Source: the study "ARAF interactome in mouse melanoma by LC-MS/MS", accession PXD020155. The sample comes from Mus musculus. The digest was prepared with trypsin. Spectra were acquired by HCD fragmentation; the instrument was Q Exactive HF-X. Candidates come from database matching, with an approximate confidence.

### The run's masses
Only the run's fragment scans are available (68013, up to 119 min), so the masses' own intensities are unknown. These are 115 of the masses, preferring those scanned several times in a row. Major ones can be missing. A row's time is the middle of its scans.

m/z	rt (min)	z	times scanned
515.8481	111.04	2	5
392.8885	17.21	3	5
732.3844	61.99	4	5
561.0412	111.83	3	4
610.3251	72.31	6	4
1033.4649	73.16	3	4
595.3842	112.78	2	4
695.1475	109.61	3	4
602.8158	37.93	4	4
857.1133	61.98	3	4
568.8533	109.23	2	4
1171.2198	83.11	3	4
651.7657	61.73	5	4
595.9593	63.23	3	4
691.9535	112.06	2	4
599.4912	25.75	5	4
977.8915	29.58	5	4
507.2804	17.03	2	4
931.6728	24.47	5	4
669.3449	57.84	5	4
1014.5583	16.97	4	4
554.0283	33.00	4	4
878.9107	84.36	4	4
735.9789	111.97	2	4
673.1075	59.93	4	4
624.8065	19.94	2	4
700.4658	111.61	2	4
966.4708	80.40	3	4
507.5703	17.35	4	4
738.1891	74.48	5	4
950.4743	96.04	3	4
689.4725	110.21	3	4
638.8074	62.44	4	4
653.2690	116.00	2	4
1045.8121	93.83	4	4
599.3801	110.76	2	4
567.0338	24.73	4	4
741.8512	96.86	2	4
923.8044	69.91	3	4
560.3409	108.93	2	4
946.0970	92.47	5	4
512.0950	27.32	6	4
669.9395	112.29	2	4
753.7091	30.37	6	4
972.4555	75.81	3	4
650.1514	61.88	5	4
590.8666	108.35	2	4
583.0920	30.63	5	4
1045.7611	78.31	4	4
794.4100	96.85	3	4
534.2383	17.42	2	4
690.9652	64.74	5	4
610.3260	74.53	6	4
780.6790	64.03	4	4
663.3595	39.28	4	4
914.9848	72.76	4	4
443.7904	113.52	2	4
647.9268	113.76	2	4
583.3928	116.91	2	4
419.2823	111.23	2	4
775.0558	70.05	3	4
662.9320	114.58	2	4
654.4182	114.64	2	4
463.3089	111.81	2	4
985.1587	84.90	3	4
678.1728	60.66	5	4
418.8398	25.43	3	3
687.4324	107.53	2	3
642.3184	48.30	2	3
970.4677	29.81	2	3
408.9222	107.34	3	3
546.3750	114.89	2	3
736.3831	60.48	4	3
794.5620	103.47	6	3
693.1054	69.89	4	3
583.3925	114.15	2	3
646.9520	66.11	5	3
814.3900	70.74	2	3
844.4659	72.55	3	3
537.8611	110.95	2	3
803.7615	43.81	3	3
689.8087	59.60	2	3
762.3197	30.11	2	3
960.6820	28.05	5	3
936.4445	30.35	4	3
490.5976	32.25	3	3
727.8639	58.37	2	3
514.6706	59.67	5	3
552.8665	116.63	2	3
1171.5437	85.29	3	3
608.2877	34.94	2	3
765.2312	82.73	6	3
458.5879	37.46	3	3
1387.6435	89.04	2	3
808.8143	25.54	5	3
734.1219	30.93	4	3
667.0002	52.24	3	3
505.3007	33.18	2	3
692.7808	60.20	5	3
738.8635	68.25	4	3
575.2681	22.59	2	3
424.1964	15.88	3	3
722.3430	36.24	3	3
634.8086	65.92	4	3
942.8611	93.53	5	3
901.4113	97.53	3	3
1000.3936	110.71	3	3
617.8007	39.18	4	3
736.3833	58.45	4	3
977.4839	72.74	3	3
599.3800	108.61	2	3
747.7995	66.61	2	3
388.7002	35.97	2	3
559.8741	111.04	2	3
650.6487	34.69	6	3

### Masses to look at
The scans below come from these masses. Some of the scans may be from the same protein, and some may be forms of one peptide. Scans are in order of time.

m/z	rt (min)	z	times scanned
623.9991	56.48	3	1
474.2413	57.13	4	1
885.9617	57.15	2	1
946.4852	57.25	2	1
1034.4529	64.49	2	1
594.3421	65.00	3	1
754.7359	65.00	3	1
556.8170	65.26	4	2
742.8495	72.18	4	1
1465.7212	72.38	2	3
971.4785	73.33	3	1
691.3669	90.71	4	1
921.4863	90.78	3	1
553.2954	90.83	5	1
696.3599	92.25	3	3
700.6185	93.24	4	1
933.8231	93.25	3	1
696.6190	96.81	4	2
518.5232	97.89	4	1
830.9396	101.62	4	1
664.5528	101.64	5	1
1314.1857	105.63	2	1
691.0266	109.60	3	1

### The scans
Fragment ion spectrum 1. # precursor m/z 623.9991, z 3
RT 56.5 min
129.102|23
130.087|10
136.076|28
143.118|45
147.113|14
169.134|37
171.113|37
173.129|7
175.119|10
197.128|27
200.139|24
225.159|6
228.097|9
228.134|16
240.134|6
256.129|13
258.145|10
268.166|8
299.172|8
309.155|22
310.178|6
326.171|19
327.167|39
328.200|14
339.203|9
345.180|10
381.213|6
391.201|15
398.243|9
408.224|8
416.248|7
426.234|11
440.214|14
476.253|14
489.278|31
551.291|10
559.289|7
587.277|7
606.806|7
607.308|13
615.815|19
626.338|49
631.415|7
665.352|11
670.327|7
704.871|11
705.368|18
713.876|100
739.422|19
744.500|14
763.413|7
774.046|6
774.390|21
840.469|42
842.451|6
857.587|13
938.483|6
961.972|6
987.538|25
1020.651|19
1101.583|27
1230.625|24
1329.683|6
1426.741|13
Putative IDs:
- VASSVPVENFTIHGGLSR - firm
From: 2-oxoglutarate dehydrogenase complex component E1 (Ogdh, Q60597)
Labelled peaks: a2 = 143.118; int VP-CO = 169.134; b2 = 171.113; y1 = 175.119; int VP = 197.128; b3-H2O = 240.134; b3 = 258.145; int PVE = 326.171; b4-H2O = 327.167; b4 = 345.180; b5-H2O = 426.234; int PVEN = 440.214; int NFTI = 476.253; y5 = 489.278; y10++ = 551.291; y11-H2O++ = 606.806; y11-NH3++ = 607.308; y11++ = 615.815; y6 = 626.338; y12++ = 665.352; y13-H2O++ = 704.871; y13-NH3++ = 705.368; y13++ = 713.876; y7 = 739.422; y14++ = 763.413; y8 = 840.469; y9 = 987.538; y10 = 1101.583; y11 = 1230.625; y12 = 1329.683; y13 = 1426.741
Likely co-fragmented peptide: NLYIISVKGIK, 2+, precursor 624.39. Ions: y1 = 147.113; b2 = 228.134; b3 = 391.201; y6 = 631.415; y7 = 744.500; y8 = 857.587; y9 = 1020.651

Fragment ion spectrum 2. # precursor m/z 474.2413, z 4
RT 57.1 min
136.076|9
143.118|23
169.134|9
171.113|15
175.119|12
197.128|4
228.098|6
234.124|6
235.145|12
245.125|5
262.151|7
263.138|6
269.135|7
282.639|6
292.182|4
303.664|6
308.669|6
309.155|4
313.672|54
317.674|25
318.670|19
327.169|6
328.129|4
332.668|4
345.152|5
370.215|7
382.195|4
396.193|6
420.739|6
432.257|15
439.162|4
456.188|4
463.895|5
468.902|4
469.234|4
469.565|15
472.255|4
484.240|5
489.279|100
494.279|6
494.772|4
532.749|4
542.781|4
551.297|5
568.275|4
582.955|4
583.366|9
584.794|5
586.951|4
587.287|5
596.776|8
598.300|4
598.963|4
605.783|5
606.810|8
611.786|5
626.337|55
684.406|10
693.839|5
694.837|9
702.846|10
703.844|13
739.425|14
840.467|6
Relative to scan 1, the neutral mass is about 23.96 Da heavier. Recurring here: scan 1's b2, y1, y5, y6, y7, y8 and y10++.
Putative IDs:
- VASSVPVENFTIHGGLSR with an aluminium ion in place of three protons (+23.958 Da); the site is not settled - good
From: 2-oxoglutarate dehydrogenase complex component E1 (Ogdh, Q60597)
Labelled peaks: a2 = 143.118; int VP-CO = 169.134; b2 = 171.113; y1 = 175.119; int VP = 197.128; y2-NH3 = 245.125; y2 = 262.151; y6++ = 313.672; b4-H2O = 327.169; y7++ = 370.215; y8++ = 420.739; y4 = 432.257; y5-NH3 = 472.255; y13+++ = 484.240; y5 = 489.279; y10-NH3++ = 542.781; y10++ = 551.297; y17+++ = 598.963; y6 = 626.337; y7 = 739.425; y8 = 840.467

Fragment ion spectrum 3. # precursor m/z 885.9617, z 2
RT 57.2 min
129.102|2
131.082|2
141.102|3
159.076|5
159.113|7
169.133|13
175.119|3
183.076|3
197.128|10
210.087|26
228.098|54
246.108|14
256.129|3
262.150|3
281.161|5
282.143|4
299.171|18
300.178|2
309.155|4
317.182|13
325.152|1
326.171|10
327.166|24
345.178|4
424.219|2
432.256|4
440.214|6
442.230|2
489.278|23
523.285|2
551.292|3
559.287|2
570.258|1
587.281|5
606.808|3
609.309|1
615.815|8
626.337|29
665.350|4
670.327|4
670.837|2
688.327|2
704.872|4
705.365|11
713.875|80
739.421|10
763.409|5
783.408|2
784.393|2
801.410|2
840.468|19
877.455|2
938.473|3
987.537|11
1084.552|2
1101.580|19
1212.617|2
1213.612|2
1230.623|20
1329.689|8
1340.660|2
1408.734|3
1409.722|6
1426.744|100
Relative to scan 1, the neutral mass is about 99.07 Da lighter. The peaks in common include that scan's y10++, y11, y11++, y12, y12++, y13, y13++ and y14++. Moved by the same mass: scan 1's b3 to 159.076 (b2 here), b4 to 246.108 (b3 here).
Putative IDs:
- ASSVPVENFTIHGGLSR - firm
From: 2-oxoglutarate dehydrogenase complex component E1 (Ogdh, Q60597)
Labelled peaks: a2 = 131.082; b2 = 159.076; int VP-CO = 169.133; y1 = 175.119; int VP = 197.128; b3-H2O = 228.098; b3 = 246.108; y2 = 262.150; a4 = 317.182; int PVE = 326.171; b4-H2O = 327.166; b4 = 345.178; b5-H2O = 424.219; y4 = 432.256; int PVEN = 440.214; b5 = 442.230; y5 = 489.278; b6-H2O = 523.285; y10++ = 551.292; int PVENF = 587.281; y11-H2O++ = 606.808; y6-NH3 = 609.309; y11++ = 615.815; y6 = 626.337; y12++ = 665.350; int PVENFT = 688.327; y13-H2O++ = 704.872; y13-NH3++ = 705.365; y13++ = 713.875; y7 = 739.421; y14++ = 763.409; y8 = 840.468; y9 = 987.537; y10-NH3 = 1084.552; y10 = 1101.580; y11-H2O = 1212.617; y11-H2O iso1 = 1213.612; y11 = 1230.623; y12 = 1329.689; y13-H2O = 1408.734; y13-NH3 = 1409.722; y13 = 1426.744

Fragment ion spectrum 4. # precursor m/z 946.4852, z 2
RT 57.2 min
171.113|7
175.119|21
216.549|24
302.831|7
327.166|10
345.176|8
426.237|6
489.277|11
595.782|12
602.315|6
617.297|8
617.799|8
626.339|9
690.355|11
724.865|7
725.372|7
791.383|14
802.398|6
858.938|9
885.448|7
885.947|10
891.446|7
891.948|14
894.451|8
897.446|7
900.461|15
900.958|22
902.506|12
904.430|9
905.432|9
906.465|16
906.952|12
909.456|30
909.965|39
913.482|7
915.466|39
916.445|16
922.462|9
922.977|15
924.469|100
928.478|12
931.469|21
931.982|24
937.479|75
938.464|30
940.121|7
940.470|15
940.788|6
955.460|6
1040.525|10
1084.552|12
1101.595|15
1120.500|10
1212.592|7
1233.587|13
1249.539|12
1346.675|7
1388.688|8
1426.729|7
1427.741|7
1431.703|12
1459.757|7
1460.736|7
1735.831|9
Compared with scan 1, this peptide measures about 21.98 Da heavier. The peaks in common include scan 1's b2, b4, y1, y5, y6 and y10. Moved by the same mass, divided by the ion's charge: that scan's y13++ to 724.865.
Putative IDs:
- VASSVPVENFTIHGGLSR with a sodium ion in place of a proton (+21.982 Da); the site is not settled - good
From: 2-oxoglutarate dehydrogenase complex component E1 (Ogdh, Q60597)
Labelled peaks: b2 = 171.113; y1 = 175.119; b4-H2O = 327.166; b4 = 345.176; b5-H2O = 426.237; y5 = 489.277; y11-H2O++ = 617.799; y6 = 626.339; y13++ = 724.865; y13++ iso1 = 725.372; b8 = 791.383; b9 = 905.432; precursor-H2O++ = 937.479; y10-NH3 = 1084.552; y10 = 1101.595; y13-NH3 = 1431.703; b14 = 1460.736

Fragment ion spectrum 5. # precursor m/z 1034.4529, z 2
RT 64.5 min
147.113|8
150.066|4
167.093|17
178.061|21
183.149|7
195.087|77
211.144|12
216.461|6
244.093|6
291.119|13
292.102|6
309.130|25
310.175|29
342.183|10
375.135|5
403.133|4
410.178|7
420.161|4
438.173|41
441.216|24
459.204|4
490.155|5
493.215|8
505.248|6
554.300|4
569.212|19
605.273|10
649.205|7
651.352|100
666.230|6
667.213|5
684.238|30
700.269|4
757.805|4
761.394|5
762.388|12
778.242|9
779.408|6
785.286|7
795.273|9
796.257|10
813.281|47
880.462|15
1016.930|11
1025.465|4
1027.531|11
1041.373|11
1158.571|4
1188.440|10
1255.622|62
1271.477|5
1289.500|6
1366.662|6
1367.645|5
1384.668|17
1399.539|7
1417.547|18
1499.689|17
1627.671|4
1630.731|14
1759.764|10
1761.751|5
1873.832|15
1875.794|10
Putative IDs:
- GHNEMDEPMFTQPLMYK - firm
From: 2-oxoglutarate dehydrogenase complex component E1 (Ogdh, Q60597)
Labelled peaks: y1 = 147.113; a2 = 167.093; int PL-CO = 183.149; b2 = 195.087; int PL = 211.144; int NE = 244.093; b3-H2O = 291.119; b3-NH3 = 292.102; b3 = 309.130; y2 = 310.175; int PLM = 342.183; int NEM = 375.135; a4 = 410.178; b4-H2O = 420.161; b4 = 438.173; y3 = 441.216; int PLMY = 505.248; y4 = 554.300; b5 = 569.212; int PMFTQ = 605.273; y5 = 651.352; b6-H2O = 666.230; b6-NH3 = 667.213; b6 = 684.238; b12-H2O++ = 700.269; b13++ = 757.805; y6-NH3 = 762.388; y6 = 779.408; a7 = 785.286; b7-H2O = 795.273; b7-NH3 = 796.257; b7 = 813.281; y7 = 880.462; y8 = 1027.531; b9 = 1041.373; y9 = 1158.571; b10 = 1188.440; y10 = 1255.622; b11-H2O = 1271.477; b11 = 1289.500; y11-H2O = 1366.662; y11-NH3 = 1367.645; y11 = 1384.668; b12-H2O = 1399.539; b12 = 1417.547; y12 = 1499.689; b14 = 1627.671; y13 = 1630.731; y14 = 1759.764; y15 = 1873.832

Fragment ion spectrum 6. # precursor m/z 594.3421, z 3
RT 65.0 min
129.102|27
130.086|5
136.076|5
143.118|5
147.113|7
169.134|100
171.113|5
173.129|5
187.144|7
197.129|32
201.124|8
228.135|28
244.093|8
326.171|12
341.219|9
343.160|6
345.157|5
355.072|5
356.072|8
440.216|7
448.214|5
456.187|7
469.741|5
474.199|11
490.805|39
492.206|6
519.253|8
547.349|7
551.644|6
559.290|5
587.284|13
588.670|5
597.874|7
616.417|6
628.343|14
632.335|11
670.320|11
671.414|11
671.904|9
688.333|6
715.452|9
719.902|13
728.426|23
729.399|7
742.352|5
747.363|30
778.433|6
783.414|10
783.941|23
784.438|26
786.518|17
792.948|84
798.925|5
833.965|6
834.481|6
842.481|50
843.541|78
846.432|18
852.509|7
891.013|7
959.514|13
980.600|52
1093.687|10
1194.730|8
Putative IDs:
- PVENFTIHGGLSRILK - firm
From: 2-oxoglutarate dehydrogenase complex component E1 (Ogdh, Q60597)
Labelled peaks: y1-H2O = 129.102; y1-NH3 = 130.086; int GL-CO = 143.118; y1 = 147.113; a2 = 169.134; int GL = 171.113; int LS-CO = 173.129; y3++ = 187.144; b2 = 197.129; int LS = 201.124; int GGL = 228.135; int EN = 244.093; b3 = 326.171; int VEN = 343.160; b4 = 440.216; b8++ = 469.741; y9++ = 490.805; y10++ = 547.349; a5 = 559.290; b5 = 587.284; precursor-NH3+++ = 588.670; y11++ = 597.874; y5 = 616.417; b6-H2O = 670.320; b6 = 688.333; y13++ = 728.426; b7-H2O = 783.414; y14-H2O++ = 783.941; y14-NH3++ = 784.438; y7 = 786.518; y14++ = 792.948; y15-NH3++ = 833.965; y15++ = 842.481; y8 = 843.541; precursor++ = 891.013; y9 = 980.600; y10 = 1093.687; y11 = 1194.730

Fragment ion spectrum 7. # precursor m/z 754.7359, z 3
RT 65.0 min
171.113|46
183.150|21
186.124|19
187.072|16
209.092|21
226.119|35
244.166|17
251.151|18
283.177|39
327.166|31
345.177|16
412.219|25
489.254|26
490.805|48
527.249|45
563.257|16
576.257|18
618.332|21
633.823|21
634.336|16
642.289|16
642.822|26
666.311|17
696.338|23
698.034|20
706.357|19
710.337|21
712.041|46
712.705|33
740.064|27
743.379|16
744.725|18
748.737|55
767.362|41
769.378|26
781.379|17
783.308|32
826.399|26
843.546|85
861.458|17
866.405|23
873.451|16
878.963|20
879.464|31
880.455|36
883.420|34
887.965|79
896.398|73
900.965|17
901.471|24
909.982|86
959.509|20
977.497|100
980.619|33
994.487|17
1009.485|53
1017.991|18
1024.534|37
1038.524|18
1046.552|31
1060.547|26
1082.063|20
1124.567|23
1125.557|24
Putative IDs:
- VASSVPVENFTIHGGLSRILK plus a calcium ion in place of two protons (+37.947 Da), site not determined - tentative
From: 2-oxoglutarate dehydrogenase complex component E1 (Ogdh, Q60597), if the peptide is right
Labelled peaks: b2 = 171.113; b4-H2O = 327.166; b4 = 345.177; y9++ = 490.805; y19+++ = 698.034; b13++ = 710.337; precursor-H2O+++ = 748.737; b15++ = 767.362; y8 = 843.546; y15++ = 861.458; y16-H2O++ = 900.965; y16-NH3++ = 901.471; y16++ = 909.982; y17++ = 959.509; y9 = 980.619; y19++ = 1046.552; y20++ = 1082.063

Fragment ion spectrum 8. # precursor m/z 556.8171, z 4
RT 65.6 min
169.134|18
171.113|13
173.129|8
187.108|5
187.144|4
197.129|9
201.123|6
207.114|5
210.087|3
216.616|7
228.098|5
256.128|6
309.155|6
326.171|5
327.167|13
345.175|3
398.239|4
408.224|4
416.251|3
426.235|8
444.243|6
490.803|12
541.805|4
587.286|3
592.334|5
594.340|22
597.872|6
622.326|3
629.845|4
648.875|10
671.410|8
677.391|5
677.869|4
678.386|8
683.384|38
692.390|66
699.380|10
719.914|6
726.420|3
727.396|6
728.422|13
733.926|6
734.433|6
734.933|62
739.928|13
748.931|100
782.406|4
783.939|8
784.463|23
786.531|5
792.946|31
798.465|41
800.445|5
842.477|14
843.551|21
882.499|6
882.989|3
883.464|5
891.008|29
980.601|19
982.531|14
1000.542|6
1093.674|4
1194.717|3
Against scan 1, this peptide measures about 354.26 Da heavier. Shared peaks include that scan's b2 and b4. Moved by the same mass, divided by the ion's charge: scan 1's y5 to 843.551 (y8 here), y6 to 980.601 (y9 here), y7 to 1093.674 (y10 here), y8 to 1194.717 (y11 here), y10++ to 728.422 (y13++ here).
Putative IDs:
- VASSVPVENFTIHGGLSRILK - firm
From: 2-oxoglutarate dehydrogenase complex component E1 (Ogdh, Q60597)
Labelled peaks: b2 = 171.113; y3++ = 187.144; int PVE = 326.171; b4-H2O = 327.167; b4 = 345.175; a5 = 416.251; b5-H2O = 426.235; b5 = 444.243; y9++ = 490.803; int PVENF = 587.286; y16+++ = 594.340; y11++ = 597.872; y12++ = 671.410; y13-NH3++ = 719.914; y13++ = 728.422; y14-H2O++ = 783.939; y7 = 786.531; y14++ = 792.946; y15++ = 842.477; y8 = 843.551; y16-NH3++ = 882.499; b9 = 883.464; y16++ = 891.008; y9 = 980.601; y10 = 1093.674; y11 = 1194.717

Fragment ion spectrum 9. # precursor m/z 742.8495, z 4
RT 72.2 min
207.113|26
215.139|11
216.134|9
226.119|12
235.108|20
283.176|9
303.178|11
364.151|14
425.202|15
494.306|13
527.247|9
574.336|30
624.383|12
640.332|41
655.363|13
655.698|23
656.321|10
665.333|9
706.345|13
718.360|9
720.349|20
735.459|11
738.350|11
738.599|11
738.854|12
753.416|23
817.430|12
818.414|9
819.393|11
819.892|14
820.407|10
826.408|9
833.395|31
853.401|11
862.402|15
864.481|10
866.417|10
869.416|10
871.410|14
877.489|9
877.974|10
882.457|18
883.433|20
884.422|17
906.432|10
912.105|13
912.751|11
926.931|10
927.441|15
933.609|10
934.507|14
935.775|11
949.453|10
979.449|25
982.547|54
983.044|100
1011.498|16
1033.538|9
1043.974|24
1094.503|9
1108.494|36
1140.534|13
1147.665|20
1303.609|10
Putative IDs:
- YAELLVSQGVVNQPEYEEEISKYDK, carrying a calcium ion in place of two protons (+37.947 Da) at an undetermined site - tentative
From: 2-oxoglutarate dehydrogenase complex component E1 (Ogdh, Q60597), if the peptide is right
Labelled peaks: a2 = 207.113; b2 = 235.108; b3 = 364.151; y3 = 425.202; y5 = 640.332; precursor-H2O++++ = 738.350; precursor-NH3++++ = 738.599; precursor-NH3++++ iso1 = 738.854; y6 = 753.416; y7 = 882.457; y23+++ = 912.105; y24+++ = 935.775; y8 = 1011.498; y9 = 1140.534; y10 = 1303.609

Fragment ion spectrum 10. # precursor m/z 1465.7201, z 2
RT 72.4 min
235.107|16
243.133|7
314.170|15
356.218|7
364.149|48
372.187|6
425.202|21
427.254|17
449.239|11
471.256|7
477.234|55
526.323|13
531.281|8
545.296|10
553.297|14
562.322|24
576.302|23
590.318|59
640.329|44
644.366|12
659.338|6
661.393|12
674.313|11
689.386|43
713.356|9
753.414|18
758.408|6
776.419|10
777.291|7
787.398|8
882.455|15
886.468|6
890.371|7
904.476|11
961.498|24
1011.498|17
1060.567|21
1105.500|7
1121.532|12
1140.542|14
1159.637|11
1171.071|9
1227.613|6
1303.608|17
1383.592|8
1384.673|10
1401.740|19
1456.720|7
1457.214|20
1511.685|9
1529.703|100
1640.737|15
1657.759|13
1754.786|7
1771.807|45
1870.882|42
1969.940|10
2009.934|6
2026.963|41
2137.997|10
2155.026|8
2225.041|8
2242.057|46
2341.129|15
Putative IDs:
- YAELLVSQGVVNQPEYEEEISKYDK - firm
From: 2-oxoglutarate dehydrogenase complex component E1 (Ogdh, Q60597)
Labelled peaks: b2 = 235.107; int EL = 243.133; int AEL = 314.170; int ELL = 356.218; b3 = 364.149; int VSQG = 372.187; y3 = 425.202; int AELL = 427.254; a4 = 449.239; b4 = 477.234; y4 = 553.297; a5 = 562.322; b5 = 590.318; y5 = 640.329; a6 = 661.393; b6 = 689.386; y6 = 753.414; b7-H2O = 758.408; b7 = 776.419; int PEYEEE = 777.291; y7 = 882.455; b8-H2O = 886.468; b8 = 904.476; b9 = 961.498; y8 = 1011.498; b10 = 1060.567; y19++ = 1121.532; y9 = 1140.542; b11 = 1159.637; y20++ = 1171.071; y21++ = 1227.613; y10 = 1303.608; b13 = 1401.740; precursor-H2O++ = 1456.720; precursor-NH3++ = 1457.214; y12-H2O = 1511.685; y12 = 1529.703; y13-NH3 = 1640.737; y13 = 1657.759; y14-NH3 = 1754.786; y14 = 1771.807; y15 = 1870.882; y16 = 1969.940; y17-NH3 = 2009.934; y17 = 2026.963; y18-NH3 = 2137.997; y18 = 2155.026; y19-NH3 = 2225.041; y19 = 2242.057; y20 = 2341.129

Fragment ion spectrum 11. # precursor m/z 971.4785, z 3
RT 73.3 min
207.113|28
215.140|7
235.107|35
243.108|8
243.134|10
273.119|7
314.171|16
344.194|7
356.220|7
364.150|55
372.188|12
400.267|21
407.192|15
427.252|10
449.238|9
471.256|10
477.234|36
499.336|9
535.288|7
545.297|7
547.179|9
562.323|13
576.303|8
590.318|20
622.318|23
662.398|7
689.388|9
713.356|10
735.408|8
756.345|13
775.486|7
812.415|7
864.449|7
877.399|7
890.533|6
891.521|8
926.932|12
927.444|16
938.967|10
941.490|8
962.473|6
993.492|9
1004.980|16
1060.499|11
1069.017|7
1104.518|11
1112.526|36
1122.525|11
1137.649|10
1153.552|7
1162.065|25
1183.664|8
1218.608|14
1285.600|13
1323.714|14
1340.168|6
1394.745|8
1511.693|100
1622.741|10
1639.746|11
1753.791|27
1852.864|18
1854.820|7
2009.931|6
Compared with scan 10, this peptide measures about 18.01 Da lighter. Shared peaks include scan 10's b2, b3, b4, b5 and b6. Moved by the same mass: that scan's y3 to 407.192, y4 to 535.288, y5 to 622.318, y6 to 735.408, y7 to 864.449.
Putative IDs:
- YAELLVSQGVVNQPEYEEEISKYD[Dehydrated]K - good
From: 2-oxoglutarate dehydrogenase complex component E1 (Ogdh, Q60597)
Labelled peaks: a2 = 207.113; int EL-CO = 215.140; b2 = 235.107; int NQ = 243.108; int EL = 243.134; int SQG = 273.119; int AEL = 314.171; int ELL = 356.220; b3 = 364.150; int VSQG = 372.188; y3 = 407.192; int AELL = 427.252; a4 = 449.238; b4 = 477.234; y4 = 535.288; a5 = 562.323; b5 = 590.318; y5 = 622.318; b6 = 689.388; y6 = 735.408; y12++ = 756.345; y7 = 864.449; y14++ = 877.399; y15++ = 926.932; y8 = 993.492; y17++ = 1004.980; y18-NH3++ = 1060.499; y18++ = 1069.017; y9-H2O = 1104.518; y19++ = 1112.526; y9 = 1122.525; y20-NH3++ = 1153.552; y20++ = 1162.065; y21++ = 1218.608; y10 = 1285.600; y12 = 1511.693; y13-NH3 = 1622.741; y13 = 1639.746; y14 = 1753.791; y15 = 1852.864

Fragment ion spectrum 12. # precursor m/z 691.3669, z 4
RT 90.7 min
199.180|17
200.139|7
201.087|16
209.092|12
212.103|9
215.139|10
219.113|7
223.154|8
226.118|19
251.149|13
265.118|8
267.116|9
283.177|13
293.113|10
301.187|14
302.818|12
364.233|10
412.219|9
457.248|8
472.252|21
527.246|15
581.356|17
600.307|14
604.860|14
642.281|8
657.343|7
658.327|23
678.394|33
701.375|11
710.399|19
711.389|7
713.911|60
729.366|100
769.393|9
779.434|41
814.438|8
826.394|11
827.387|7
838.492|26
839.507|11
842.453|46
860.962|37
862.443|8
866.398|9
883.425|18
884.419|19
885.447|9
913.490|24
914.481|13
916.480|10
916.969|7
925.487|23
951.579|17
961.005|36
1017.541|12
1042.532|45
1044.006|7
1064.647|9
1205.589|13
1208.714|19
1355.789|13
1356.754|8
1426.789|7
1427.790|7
Putative IDs:
- RTVDWALAEYMAFGSLLKEGIHVR - firm
From: 2-oxoglutarate dehydrogenase complex component E1 (Ogdh, Q60597)
Labelled peaks: int AE = 201.087; int AF = 219.113; int IH-CO = 223.154; int IH = 251.149; int EY-CO = 265.118; int EY = 293.113; b8++ = 457.248; b4 = 472.252; y5 = 581.356; y11++ = 604.860; b5 = 658.327; y12++ = 678.394; a6 = 701.375; y6 = 710.399; y13++ = 713.911; b6 = 729.366; y14++ = 779.434; y7 = 838.492; b7 = 842.453; y15++ = 860.962; b8 = 913.490; y16-H2O++ = 916.480; y16-NH3++ = 916.969; y16++ = 925.487; y8 = 951.579; y17++ = 961.005; y18++ = 1017.541; b9 = 1042.532; y9 = 1064.647; b10 = 1205.589; y11 = 1208.714; y12 = 1355.789

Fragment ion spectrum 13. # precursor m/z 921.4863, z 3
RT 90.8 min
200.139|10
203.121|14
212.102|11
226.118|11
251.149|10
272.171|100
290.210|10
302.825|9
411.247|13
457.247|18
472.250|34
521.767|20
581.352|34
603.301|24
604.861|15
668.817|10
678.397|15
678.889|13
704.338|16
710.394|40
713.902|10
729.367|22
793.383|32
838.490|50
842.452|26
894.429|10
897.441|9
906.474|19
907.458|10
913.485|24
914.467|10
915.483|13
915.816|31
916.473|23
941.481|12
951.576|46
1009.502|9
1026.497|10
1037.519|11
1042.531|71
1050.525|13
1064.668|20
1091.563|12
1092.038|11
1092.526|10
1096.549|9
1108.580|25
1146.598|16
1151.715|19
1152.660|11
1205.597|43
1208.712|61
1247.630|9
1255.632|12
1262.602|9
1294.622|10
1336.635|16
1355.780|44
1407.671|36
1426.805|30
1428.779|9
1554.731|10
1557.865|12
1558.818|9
The same neutral mass as scan 12, at another charge and at about the same time. Shared peaks include that scan's y7, y8, y9, y11, y11++, y12, y12++ and y13++.
Putative IDs:
- RTVDWALAEYMAFGSLLKEGIHVR - firm
From: 2-oxoglutarate dehydrogenase complex component E1 (Ogdh, Q60597)
Labelled peaks: int IH = 251.149; y3 = 411.247; b8++ = 457.247; b4 = 472.250; b9++ = 521.767; y5 = 581.352; b10++ = 603.301; y11++ = 604.861; b11++ = 668.817; y12++ = 678.397; b12++ = 704.338; y6 = 710.394; y13++ = 713.902; b6 = 729.367; y7 = 838.490; b7 = 842.452; b16-H2O++ = 897.441; b8 = 913.485; precursor-H2O+++ = 915.483; precursor-NH3+++ = 915.816; y16-H2O++ = 916.473; y8 = 951.576; b9 = 1042.531; y9 = 1064.668; b19++ = 1091.563; b10 = 1205.597; y11 = 1208.712; b11 = 1336.635; y12 = 1355.780; b12 = 1407.671; y13 = 1426.805; b13 = 1554.731; y14 = 1557.865

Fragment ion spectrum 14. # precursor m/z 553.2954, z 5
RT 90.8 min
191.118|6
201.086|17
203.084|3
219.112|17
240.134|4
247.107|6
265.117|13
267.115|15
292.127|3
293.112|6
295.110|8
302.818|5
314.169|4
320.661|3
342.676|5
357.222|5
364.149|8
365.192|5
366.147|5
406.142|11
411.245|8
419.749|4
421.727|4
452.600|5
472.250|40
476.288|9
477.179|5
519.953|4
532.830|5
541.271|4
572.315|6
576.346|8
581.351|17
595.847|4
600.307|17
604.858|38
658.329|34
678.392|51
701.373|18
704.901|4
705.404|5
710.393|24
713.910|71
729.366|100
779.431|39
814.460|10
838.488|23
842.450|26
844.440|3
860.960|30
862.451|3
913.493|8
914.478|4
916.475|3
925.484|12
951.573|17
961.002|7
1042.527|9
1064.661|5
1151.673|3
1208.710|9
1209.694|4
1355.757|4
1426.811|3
Same neutral mass as scan 12, in a different charge state and at about the same time. The peaks in common include that scan's y11, y11++, y12++, y13++, y14++, y15++, y16++ and y17++.
Putative IDs:
- RTVDWALAEYMAFGSLLKEGIHVR - firm
From: 2-oxoglutarate dehydrogenase complex component E1 (Ogdh, Q60597)
Labelled peaks: int AF-CO = 191.118; int AE = 201.086; int MA = 203.084; int AF = 219.112; int EY-CO = 265.117; int YM-CO = 267.115; int FGS = 292.127; int EY = 293.112; int YM = 295.110; int LAE = 314.169; b5-H2O++ = 320.661; b3 = 357.222; int AEY = 364.149; int YMA = 366.147; y3 = 411.245; y7++ = 419.749; b7++ = 421.727; y12+++ = 452.600; b4 = 472.250; y8++ = 476.288; y14+++ = 519.953; y9++ = 532.830; y10++ = 576.346; y5 = 581.351; y11-H2O++ = 595.847; y11++ = 604.858; b5 = 658.329; y12++ = 678.392; a6 = 701.373; y13-H2O++ = 704.901; y13-NH3++ = 705.404; y6 = 710.393; y13++ = 713.910; b6 = 729.366; y14++ = 779.431; a7 = 814.460; y7 = 838.488; b7 = 842.450; y15++ = 860.960; b8 = 913.493; y16-H2O++ = 916.475; y16++ = 925.484; y8 = 951.573; y17++ = 961.002; b9 = 1042.527; y9 = 1064.661; y11 = 1208.710; y13 = 1426.811

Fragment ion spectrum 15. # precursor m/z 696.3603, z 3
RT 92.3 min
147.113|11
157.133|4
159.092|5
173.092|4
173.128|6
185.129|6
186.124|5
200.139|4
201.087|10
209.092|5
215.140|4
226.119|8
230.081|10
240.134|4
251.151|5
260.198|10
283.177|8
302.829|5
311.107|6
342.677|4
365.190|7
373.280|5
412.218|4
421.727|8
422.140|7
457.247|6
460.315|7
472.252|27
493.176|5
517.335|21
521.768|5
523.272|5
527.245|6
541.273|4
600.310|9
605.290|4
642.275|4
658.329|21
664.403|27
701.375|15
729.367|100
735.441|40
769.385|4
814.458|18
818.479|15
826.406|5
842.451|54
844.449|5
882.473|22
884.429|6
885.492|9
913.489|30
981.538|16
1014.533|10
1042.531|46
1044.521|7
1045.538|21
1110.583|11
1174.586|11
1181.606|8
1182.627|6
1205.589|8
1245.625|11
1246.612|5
Compared with scan 13, the neutral mass is about 675.38 Da lighter. Recurring here: that scan's b4, b6, b7, b8, b8++, b9, b9++ and b10. Shifted by that mass: scan 13's y14 to 882.473 (y8 here).
Putative IDs:
- RTVDWALAEYM[Oxidation]AFGSLLK - firm
From: 2-oxoglutarate dehydrogenase complex component E1 (Ogdh, Q60597)
Labelled peaks: y1 = 147.113; int AL-CO = 157.133; Imm-W = 159.092; int AE-CO = 173.092; int AL = 185.129; int AE = 201.087; y2 = 260.198; int YM[Oxidation] = 311.107; b6++ = 365.190; y3 = 373.280; b7++ = 421.727; b8++ = 457.247; y4 = 460.315; b4 = 472.252; y5 = 517.335; b9++ = 521.768; y9++ = 523.272; b5 = 658.329; y6 = 664.403; a6 = 701.375; b6 = 729.367; y7 = 735.441; a7 = 814.458; y8-CH4SO = 818.479; b7 = 842.451; y8 = 882.473; a8 = 885.492; b8 = 913.489; y9-CH4SO = 981.538; a9 = 1014.533; b9 = 1042.531; y9 = 1045.538; y10-CH4SO = 1110.583; y10 = 1174.586; b10 = 1205.589; y11 = 1245.625

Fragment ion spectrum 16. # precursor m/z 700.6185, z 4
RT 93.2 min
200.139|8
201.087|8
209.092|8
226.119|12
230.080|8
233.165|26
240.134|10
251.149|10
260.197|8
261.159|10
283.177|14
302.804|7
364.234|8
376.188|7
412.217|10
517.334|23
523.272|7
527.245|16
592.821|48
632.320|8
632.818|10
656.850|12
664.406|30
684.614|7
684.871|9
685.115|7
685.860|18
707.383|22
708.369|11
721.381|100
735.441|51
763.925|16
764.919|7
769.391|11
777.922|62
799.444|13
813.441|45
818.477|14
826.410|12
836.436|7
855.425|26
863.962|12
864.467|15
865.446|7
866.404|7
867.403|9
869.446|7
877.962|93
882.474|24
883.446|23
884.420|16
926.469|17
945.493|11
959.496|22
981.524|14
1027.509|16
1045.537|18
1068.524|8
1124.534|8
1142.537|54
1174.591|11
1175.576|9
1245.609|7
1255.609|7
Against scan 15, the neutral mass is about 712.39 Da heavier. Shared peaks include that scan's y2, y5, y6, y7, y8, y9, y9++ and y11. Shifted by that mass, divided by the ion's charge: that scan's b6++ to 721.381 (b12++ here), b7++ to 777.922 (b13++ here), b8++ to 813.441 (b14++ here), b9++ to 877.962 (b15++ here).
Putative IDs:
- RELVTNRTVDWALAEYM[Oxidation]AFGSLLK - good
From: 2-oxoglutarate dehydrogenase complex component E1 (Ogdh, Q60597)
Labelled peaks: int AE = 201.087; y2 = 260.197; y5 = 517.334; y9++ = 523.272; b10++ = 592.821; y6 = 664.406; precursor-CH4SO++++ = 684.614; b11++ = 685.860; b12++ = 721.381; y7 = 735.441; b13++ = 777.922; b14++ = 813.441; y8-CH4SO = 818.477; y8-H2O = 864.467; y8-NH3 = 865.446; b15-NH3++ = 869.446; b15++ = 877.962; y8 = 882.474; b16++ = 959.496; y9 = 1045.537; b18++ = 1068.524; y11 = 1245.609

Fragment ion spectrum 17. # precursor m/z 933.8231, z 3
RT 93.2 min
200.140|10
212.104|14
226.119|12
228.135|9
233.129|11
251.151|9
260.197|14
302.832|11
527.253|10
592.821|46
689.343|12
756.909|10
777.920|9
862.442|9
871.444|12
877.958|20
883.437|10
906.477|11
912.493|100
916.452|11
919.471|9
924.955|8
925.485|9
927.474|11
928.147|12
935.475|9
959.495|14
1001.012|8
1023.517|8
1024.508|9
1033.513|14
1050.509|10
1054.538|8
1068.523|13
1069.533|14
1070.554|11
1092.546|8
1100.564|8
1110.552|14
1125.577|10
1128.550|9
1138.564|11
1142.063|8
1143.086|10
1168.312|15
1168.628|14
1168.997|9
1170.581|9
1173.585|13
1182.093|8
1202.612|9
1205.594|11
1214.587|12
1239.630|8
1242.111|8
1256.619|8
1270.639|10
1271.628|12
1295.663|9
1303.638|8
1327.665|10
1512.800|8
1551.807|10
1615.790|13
The same neutral mass as scan 16, in a different charge state and at about the same time. The peaks in common include that scan's b10++, b13++, b15++, b16++, b18++ and y2.
Putative IDs:
- RELVTNRTVDWALAEYM[Oxidation]AFGSLLK - good
From: 2-oxoglutarate dehydrogenase complex component E1 (Ogdh, Q60597)
Labelled peaks: y2 = 260.197; b10++ = 592.821; b13++ = 777.920; b15++ = 877.958; precursor-CH4SO+++ = 912.493; precursor-NH3+++ = 928.147; b16++ = 959.495; b17-NH3++ = 1024.508; b18++ = 1068.523; y19-NH3++ = 1092.546; b19++ = 1142.063; y20-NH3++ = 1143.086; b20++ = 1170.581; b21-NH3++ = 1205.594; b22++ = 1270.639; y14 = 1615.790

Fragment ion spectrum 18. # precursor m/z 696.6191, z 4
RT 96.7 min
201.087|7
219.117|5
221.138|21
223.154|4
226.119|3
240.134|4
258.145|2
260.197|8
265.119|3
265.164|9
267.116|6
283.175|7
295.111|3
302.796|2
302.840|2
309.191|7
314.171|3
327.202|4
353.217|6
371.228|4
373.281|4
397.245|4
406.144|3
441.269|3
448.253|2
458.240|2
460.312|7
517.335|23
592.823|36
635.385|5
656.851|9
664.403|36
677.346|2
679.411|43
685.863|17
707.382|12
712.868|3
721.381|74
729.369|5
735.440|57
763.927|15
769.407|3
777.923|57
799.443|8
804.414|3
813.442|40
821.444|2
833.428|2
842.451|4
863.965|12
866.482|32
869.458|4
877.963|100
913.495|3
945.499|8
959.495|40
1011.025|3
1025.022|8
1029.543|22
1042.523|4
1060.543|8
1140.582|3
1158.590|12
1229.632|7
Relative to scan 16, the neutral mass is about 16.00 Da lighter. Shared peaks include scan 16's b13++, b14++, b15++, b16++, y2, y5, y6 and y7. Shifted by that mass, divided by the ion's charge: scan 16's b18++ to 1060.543, y8 to 866.482, y9 to 1029.543, y11 to 1229.632.
Putative IDs:
- RELVTNRTVDWALAEYMAFGSLLK - firm
From: 2-oxoglutarate dehydrogenase complex component E1 (Ogdh, Q60597)
Labelled peaks: int AE = 201.087; int GSL-H2O = 240.134; int GSL = 258.145; y2 = 260.197; int YM-CO = 267.116; int YM = 295.111; int LAE = 314.171; int GSLL = 371.228; y3 = 373.281; y4 = 460.312; y5 = 517.335; b10++ = 592.823; y6 = 664.403; b11-NH3++ = 677.346; b11++ = 685.863; y13++ = 707.382; b12-NH3++ = 712.868; b12++ = 721.381; y7 = 735.440; b13-NH3++ = 769.407; b13++ = 777.923; b14++ = 813.442; y8 = 866.482; b15++ = 877.963; b16++ = 959.495; b17++ = 1025.022; y9 = 1029.543; b18++ = 1060.543; y10-H2O = 1140.582; y10 = 1158.590; y11 = 1229.632

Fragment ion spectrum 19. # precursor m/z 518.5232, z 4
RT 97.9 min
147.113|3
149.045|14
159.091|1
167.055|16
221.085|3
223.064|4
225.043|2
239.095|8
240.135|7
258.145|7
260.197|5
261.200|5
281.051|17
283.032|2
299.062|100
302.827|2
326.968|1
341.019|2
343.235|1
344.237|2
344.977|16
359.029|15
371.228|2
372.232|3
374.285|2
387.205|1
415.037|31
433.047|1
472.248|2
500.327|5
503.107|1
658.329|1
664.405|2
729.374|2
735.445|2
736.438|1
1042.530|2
Relative to scan 15, this peptide measures about 16.00 Da lighter. Shared peaks include scan 15's b4, b5, b6, b9, y1, y2, y6 and y7.
Putative IDs:
- RTVDWALAEYMAFGSLLK - good
From: 2-oxoglutarate dehydrogenase complex component E1 (Ogdh, Q60597)
Labelled peaks: y1 = 147.113; Imm-W = 159.091; y2 = 260.197; b4 = 472.248; b5 = 658.329; y6 = 664.405; b6 = 729.374; y7 = 735.445; b9 = 1042.530

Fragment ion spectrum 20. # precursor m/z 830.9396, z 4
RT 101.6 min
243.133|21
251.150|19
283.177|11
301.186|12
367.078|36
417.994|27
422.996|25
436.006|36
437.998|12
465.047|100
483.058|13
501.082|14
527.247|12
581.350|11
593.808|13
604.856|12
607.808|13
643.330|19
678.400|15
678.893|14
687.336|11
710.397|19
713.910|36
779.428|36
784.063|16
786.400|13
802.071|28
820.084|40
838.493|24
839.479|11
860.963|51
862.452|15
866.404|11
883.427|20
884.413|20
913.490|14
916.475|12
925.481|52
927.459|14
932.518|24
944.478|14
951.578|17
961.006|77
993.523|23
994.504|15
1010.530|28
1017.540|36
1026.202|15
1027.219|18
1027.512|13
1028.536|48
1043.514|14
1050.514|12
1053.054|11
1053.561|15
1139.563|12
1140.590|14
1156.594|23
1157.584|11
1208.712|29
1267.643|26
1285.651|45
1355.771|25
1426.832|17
Putative IDs:
- ELVTNRTVDWALAEYMAFGSLLKEGIHVR isolated at M+2 - firm
From: 2-oxoglutarate dehydrogenase complex component E1 (Ogdh, Q60597)
Labelled peaks: b2 = 243.133; int IH = 251.150; y5 = 581.350; y11++ = 604.856; b10++ = 607.808; b11++ = 643.330; y12++ = 678.400; y6 = 710.397; y13++ = 713.910; y14++ = 779.428; y7 = 838.493; y15++ = 860.963; y16-H2O++ = 916.475; y16++ = 925.481; y8 = 951.578; y17++ = 961.006; b9-H2O = 1010.530; y18++ = 1017.540; y27+++ = 1026.202; b9 = 1028.536; y19++ = 1053.054; y19++ iso1 = 1053.561; y11 = 1208.712; b11-H2O = 1267.643; b11 = 1285.651; y12 = 1355.771; y13 = 1426.832

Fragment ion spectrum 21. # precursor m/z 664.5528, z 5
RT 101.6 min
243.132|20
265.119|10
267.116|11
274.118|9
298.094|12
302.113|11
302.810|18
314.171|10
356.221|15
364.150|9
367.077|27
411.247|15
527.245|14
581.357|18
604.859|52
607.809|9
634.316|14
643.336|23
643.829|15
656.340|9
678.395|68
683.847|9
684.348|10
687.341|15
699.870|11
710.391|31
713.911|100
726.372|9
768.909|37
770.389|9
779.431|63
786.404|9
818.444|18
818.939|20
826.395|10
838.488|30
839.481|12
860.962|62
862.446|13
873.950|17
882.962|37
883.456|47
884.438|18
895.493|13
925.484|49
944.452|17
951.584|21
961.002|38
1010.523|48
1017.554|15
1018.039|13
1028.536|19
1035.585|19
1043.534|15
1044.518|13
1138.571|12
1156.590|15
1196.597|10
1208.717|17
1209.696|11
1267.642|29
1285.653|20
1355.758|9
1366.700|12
Compared with scan 14, this peptide measures about 556.29 Da heavier. The peaks in common include scan 14's y11, y11++, y12++, y13++, y14++, y15++, y16++ and y17++. Shifted by that mass, divided by the ion's charge: scan 14's b4 to 1028.536 (b9 here), b6 to 1285.653 (b11 here), b7++ to 699.870 (b12++ here).
Putative IDs:
- ELVTNRTVDWALAEYMAFGSLLKEGIHVR - firm
From: 2-oxoglutarate dehydrogenase complex component E1 (Ogdh, Q60597)
Labelled peaks: b2 = 243.132; int DW-CO = 274.118; int DW = 302.113; int LAE = 314.171; int AEY = 364.150; y3 = 411.247; y5 = 581.357; y11++ = 604.859; b10++ = 607.809; b11-H2O++ = 634.316; b11++ = 643.336; y12++ = 678.395; b12++ = 699.870; y6 = 710.391; y13++ = 713.911; b13-H2O++ = 726.372; y14++ = 779.431; y7 = 838.488; y15++ = 860.962; b8-H2O = 895.493; y16++ = 925.484; y8 = 951.584; y17++ = 961.002; b9-H2O = 1010.523; y18++ = 1017.554; b9 = 1028.536; b10-H2O = 1196.597; y11 = 1208.717; b11-H2O = 1267.642; b11 = 1285.653; y12 = 1355.758

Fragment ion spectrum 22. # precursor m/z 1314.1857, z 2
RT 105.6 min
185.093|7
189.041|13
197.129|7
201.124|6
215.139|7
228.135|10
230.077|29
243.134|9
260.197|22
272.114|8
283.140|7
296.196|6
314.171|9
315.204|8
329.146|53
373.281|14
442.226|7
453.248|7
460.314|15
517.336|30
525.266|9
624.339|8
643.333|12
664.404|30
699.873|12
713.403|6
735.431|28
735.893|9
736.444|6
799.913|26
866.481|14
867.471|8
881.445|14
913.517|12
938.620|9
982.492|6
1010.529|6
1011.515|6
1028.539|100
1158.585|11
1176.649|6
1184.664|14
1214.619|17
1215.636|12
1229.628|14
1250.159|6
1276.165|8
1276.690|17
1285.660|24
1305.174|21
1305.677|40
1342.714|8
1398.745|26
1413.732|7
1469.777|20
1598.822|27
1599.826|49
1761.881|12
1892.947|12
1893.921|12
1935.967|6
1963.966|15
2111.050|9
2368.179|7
Compared with scan 18, the neutral mass is about 156.09 Da lighter. The peaks in common include scan 18's y2, y3, y4, y5, y6, y8, y10 and y11. Moved by the same mass, divided by the ion's charge: that scan's b12++ to 643.333 (b11++ here), b13++ to 699.873 (b12++ here), b15++ to 799.913 (b14++ here), b16++ to 881.445 (b15++ here), b18++ to 982.492 (b17++ here).
Putative IDs:
- ELVTNRTVDWALAEYMAFGSLLK - firm
From: 2-oxoglutarate dehydrogenase complex component E1 (Ogdh, Q60597)
Labelled peaks: int VT = 201.124; a2 = 215.139; b2 = 243.134; y2 = 260.197; int LAE = 314.171; y3 = 373.281; y4 = 460.314; y5 = 517.336; b11++ = 643.333; y6 = 664.404; b12++ = 699.873; b6 = 713.403; b14++ = 799.913; y8 = 866.481; b15++ = 881.445; b8 = 913.517; b17++ = 982.492; b9-H2O = 1010.529; b9-NH3 = 1011.515; b9 = 1028.539; y10 = 1158.585; b10 = 1214.619; y11 = 1229.628; b11 = 1285.660; precursor-H2O++ = 1305.174; precursor-NH3++ = 1305.677; y12 = 1342.714; b12 = 1398.745; y13 = 1413.732; b13 = 1469.777; b14 = 1598.822; y14 = 1599.826; b15 = 1761.881; a17 = 1935.967; b17 = 1963.966; b18 = 2111.050; b21 = 2368.179

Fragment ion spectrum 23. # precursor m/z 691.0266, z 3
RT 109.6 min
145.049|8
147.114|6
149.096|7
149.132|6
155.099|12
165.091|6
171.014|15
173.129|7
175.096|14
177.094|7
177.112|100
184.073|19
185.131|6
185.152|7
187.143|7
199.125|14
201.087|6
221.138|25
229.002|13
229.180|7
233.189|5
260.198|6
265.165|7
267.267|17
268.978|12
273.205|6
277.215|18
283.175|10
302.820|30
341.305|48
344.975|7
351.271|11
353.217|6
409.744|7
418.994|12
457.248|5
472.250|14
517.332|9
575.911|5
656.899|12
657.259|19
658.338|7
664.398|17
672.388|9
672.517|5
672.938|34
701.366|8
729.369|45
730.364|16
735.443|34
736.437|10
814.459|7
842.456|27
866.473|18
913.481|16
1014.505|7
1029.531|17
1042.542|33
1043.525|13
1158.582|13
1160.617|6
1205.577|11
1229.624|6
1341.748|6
The same neutral mass as scan 19, at another charge, but 12 min later. Shared peaks include that scan's b4, b5, b6, b9, y1, y2, y6 and y7.
Putative IDs:
- RTVDWALAEYMAFGSLLK - firm
From: 2-oxoglutarate dehydrogenase complex component E1 (Ogdh, Q60597)
Labelled peaks: y1 = 147.114; y3++ = 187.143; y2 = 260.198; b8++ = 457.248; b4 = 472.250; y5 = 517.332; b5 = 658.338; y6 = 664.398; b6 = 729.369; y7 = 735.443; a7 = 814.459; b7 = 842.456; y8 = 866.473; b8 = 913.481; y9 = 1029.531; b9 = 1042.542; y10 = 1158.582; b10 = 1205.577; y11 = 1229.624

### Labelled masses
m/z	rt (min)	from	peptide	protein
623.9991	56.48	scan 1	VASSVPVENFTIHGGLSR	Ogdh
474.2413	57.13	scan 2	VASSVPVENFTIHGGLSR + an aluminium ion in place of three protons (+23.958 Da) (site open)	Ogdh
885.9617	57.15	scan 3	ASSVPVENFTIHGGLSR	Ogdh
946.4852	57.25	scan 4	VASSVPVENFTIHGGLSR with a sodium ion in place of a proton (+21.982 Da); the site is not settled	Ogdh
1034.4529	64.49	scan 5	GHNEMDEPMFTQPLMYK	Ogdh
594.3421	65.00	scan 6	PVENFTIHGGLSRILK	Ogdh
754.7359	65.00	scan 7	VASSVPVENFTIHGGLSRILK with a calcium ion in place of two protons (+37.947 Da); the site is not settled (only a guess)	Ogdh, if the peptide is right
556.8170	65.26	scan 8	VASSVPVENFTIHGGLSRILK	Ogdh
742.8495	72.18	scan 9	YAELLVSQGVVNQPEYEEEISKYDK with a calcium ion in place of two protons (+37.947 Da); the site is not settled (only a guess)	Ogdh, if the peptide is right
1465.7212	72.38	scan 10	YAELLVSQGVVNQPEYEEEISKYDK	Ogdh
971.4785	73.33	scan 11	YAELLVSQGVVNQPEYEEEISKYD[Dehydrated]K	Ogdh
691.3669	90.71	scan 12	RTVDWALAEYMAFGSLLKEGIHVR	Ogdh
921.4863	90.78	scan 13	RTVDWALAEYMAFGSLLKEGIHVR	Ogdh
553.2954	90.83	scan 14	RTVDWALAEYMAFGSLLKEGIHVR	Ogdh
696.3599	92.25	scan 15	RTVDWALAEYM[Oxidation]AFGSLLK	Ogdh
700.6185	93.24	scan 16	RELVTNRTVDWALAEYM[Oxidation]AFGSLLK	Ogdh
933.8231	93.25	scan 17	RELVTNRTVDWALAEYM[Oxidation]AFGSLLK	Ogdh
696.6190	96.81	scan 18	RELVTNRTVDWALAEYMAFGSLLK	Ogdh
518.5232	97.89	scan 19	RTVDWALAEYMAFGSLLK	Ogdh
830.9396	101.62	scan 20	ELVTNRTVDWALAEYMAFGSLLKEGIHVR isolated at M+2	Ogdh
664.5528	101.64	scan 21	ELVTNRTVDWALAEYMAFGSLLKEGIHVR	Ogdh
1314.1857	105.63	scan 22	ELVTNRTVDWALAEYMAFGSLLK	Ogdh
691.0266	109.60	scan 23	RTVDWALAEYMAFGSLLK	Ogdh

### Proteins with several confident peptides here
- Scans 1, 2, 3, 4, 5, 6, 8, 10, 11, 12, 13, 14, 15, 16, 17, 18, 19, 20, 21, 22 and 23: 11 peptides of 2-oxoglutarate dehydrogenase complex component E1 (Ogdh, Q60597). These scans cover residues 512-528, 540-564, 620-640 and 643-672 of its 1023 residues. Scans 7 and 9 may belong here too.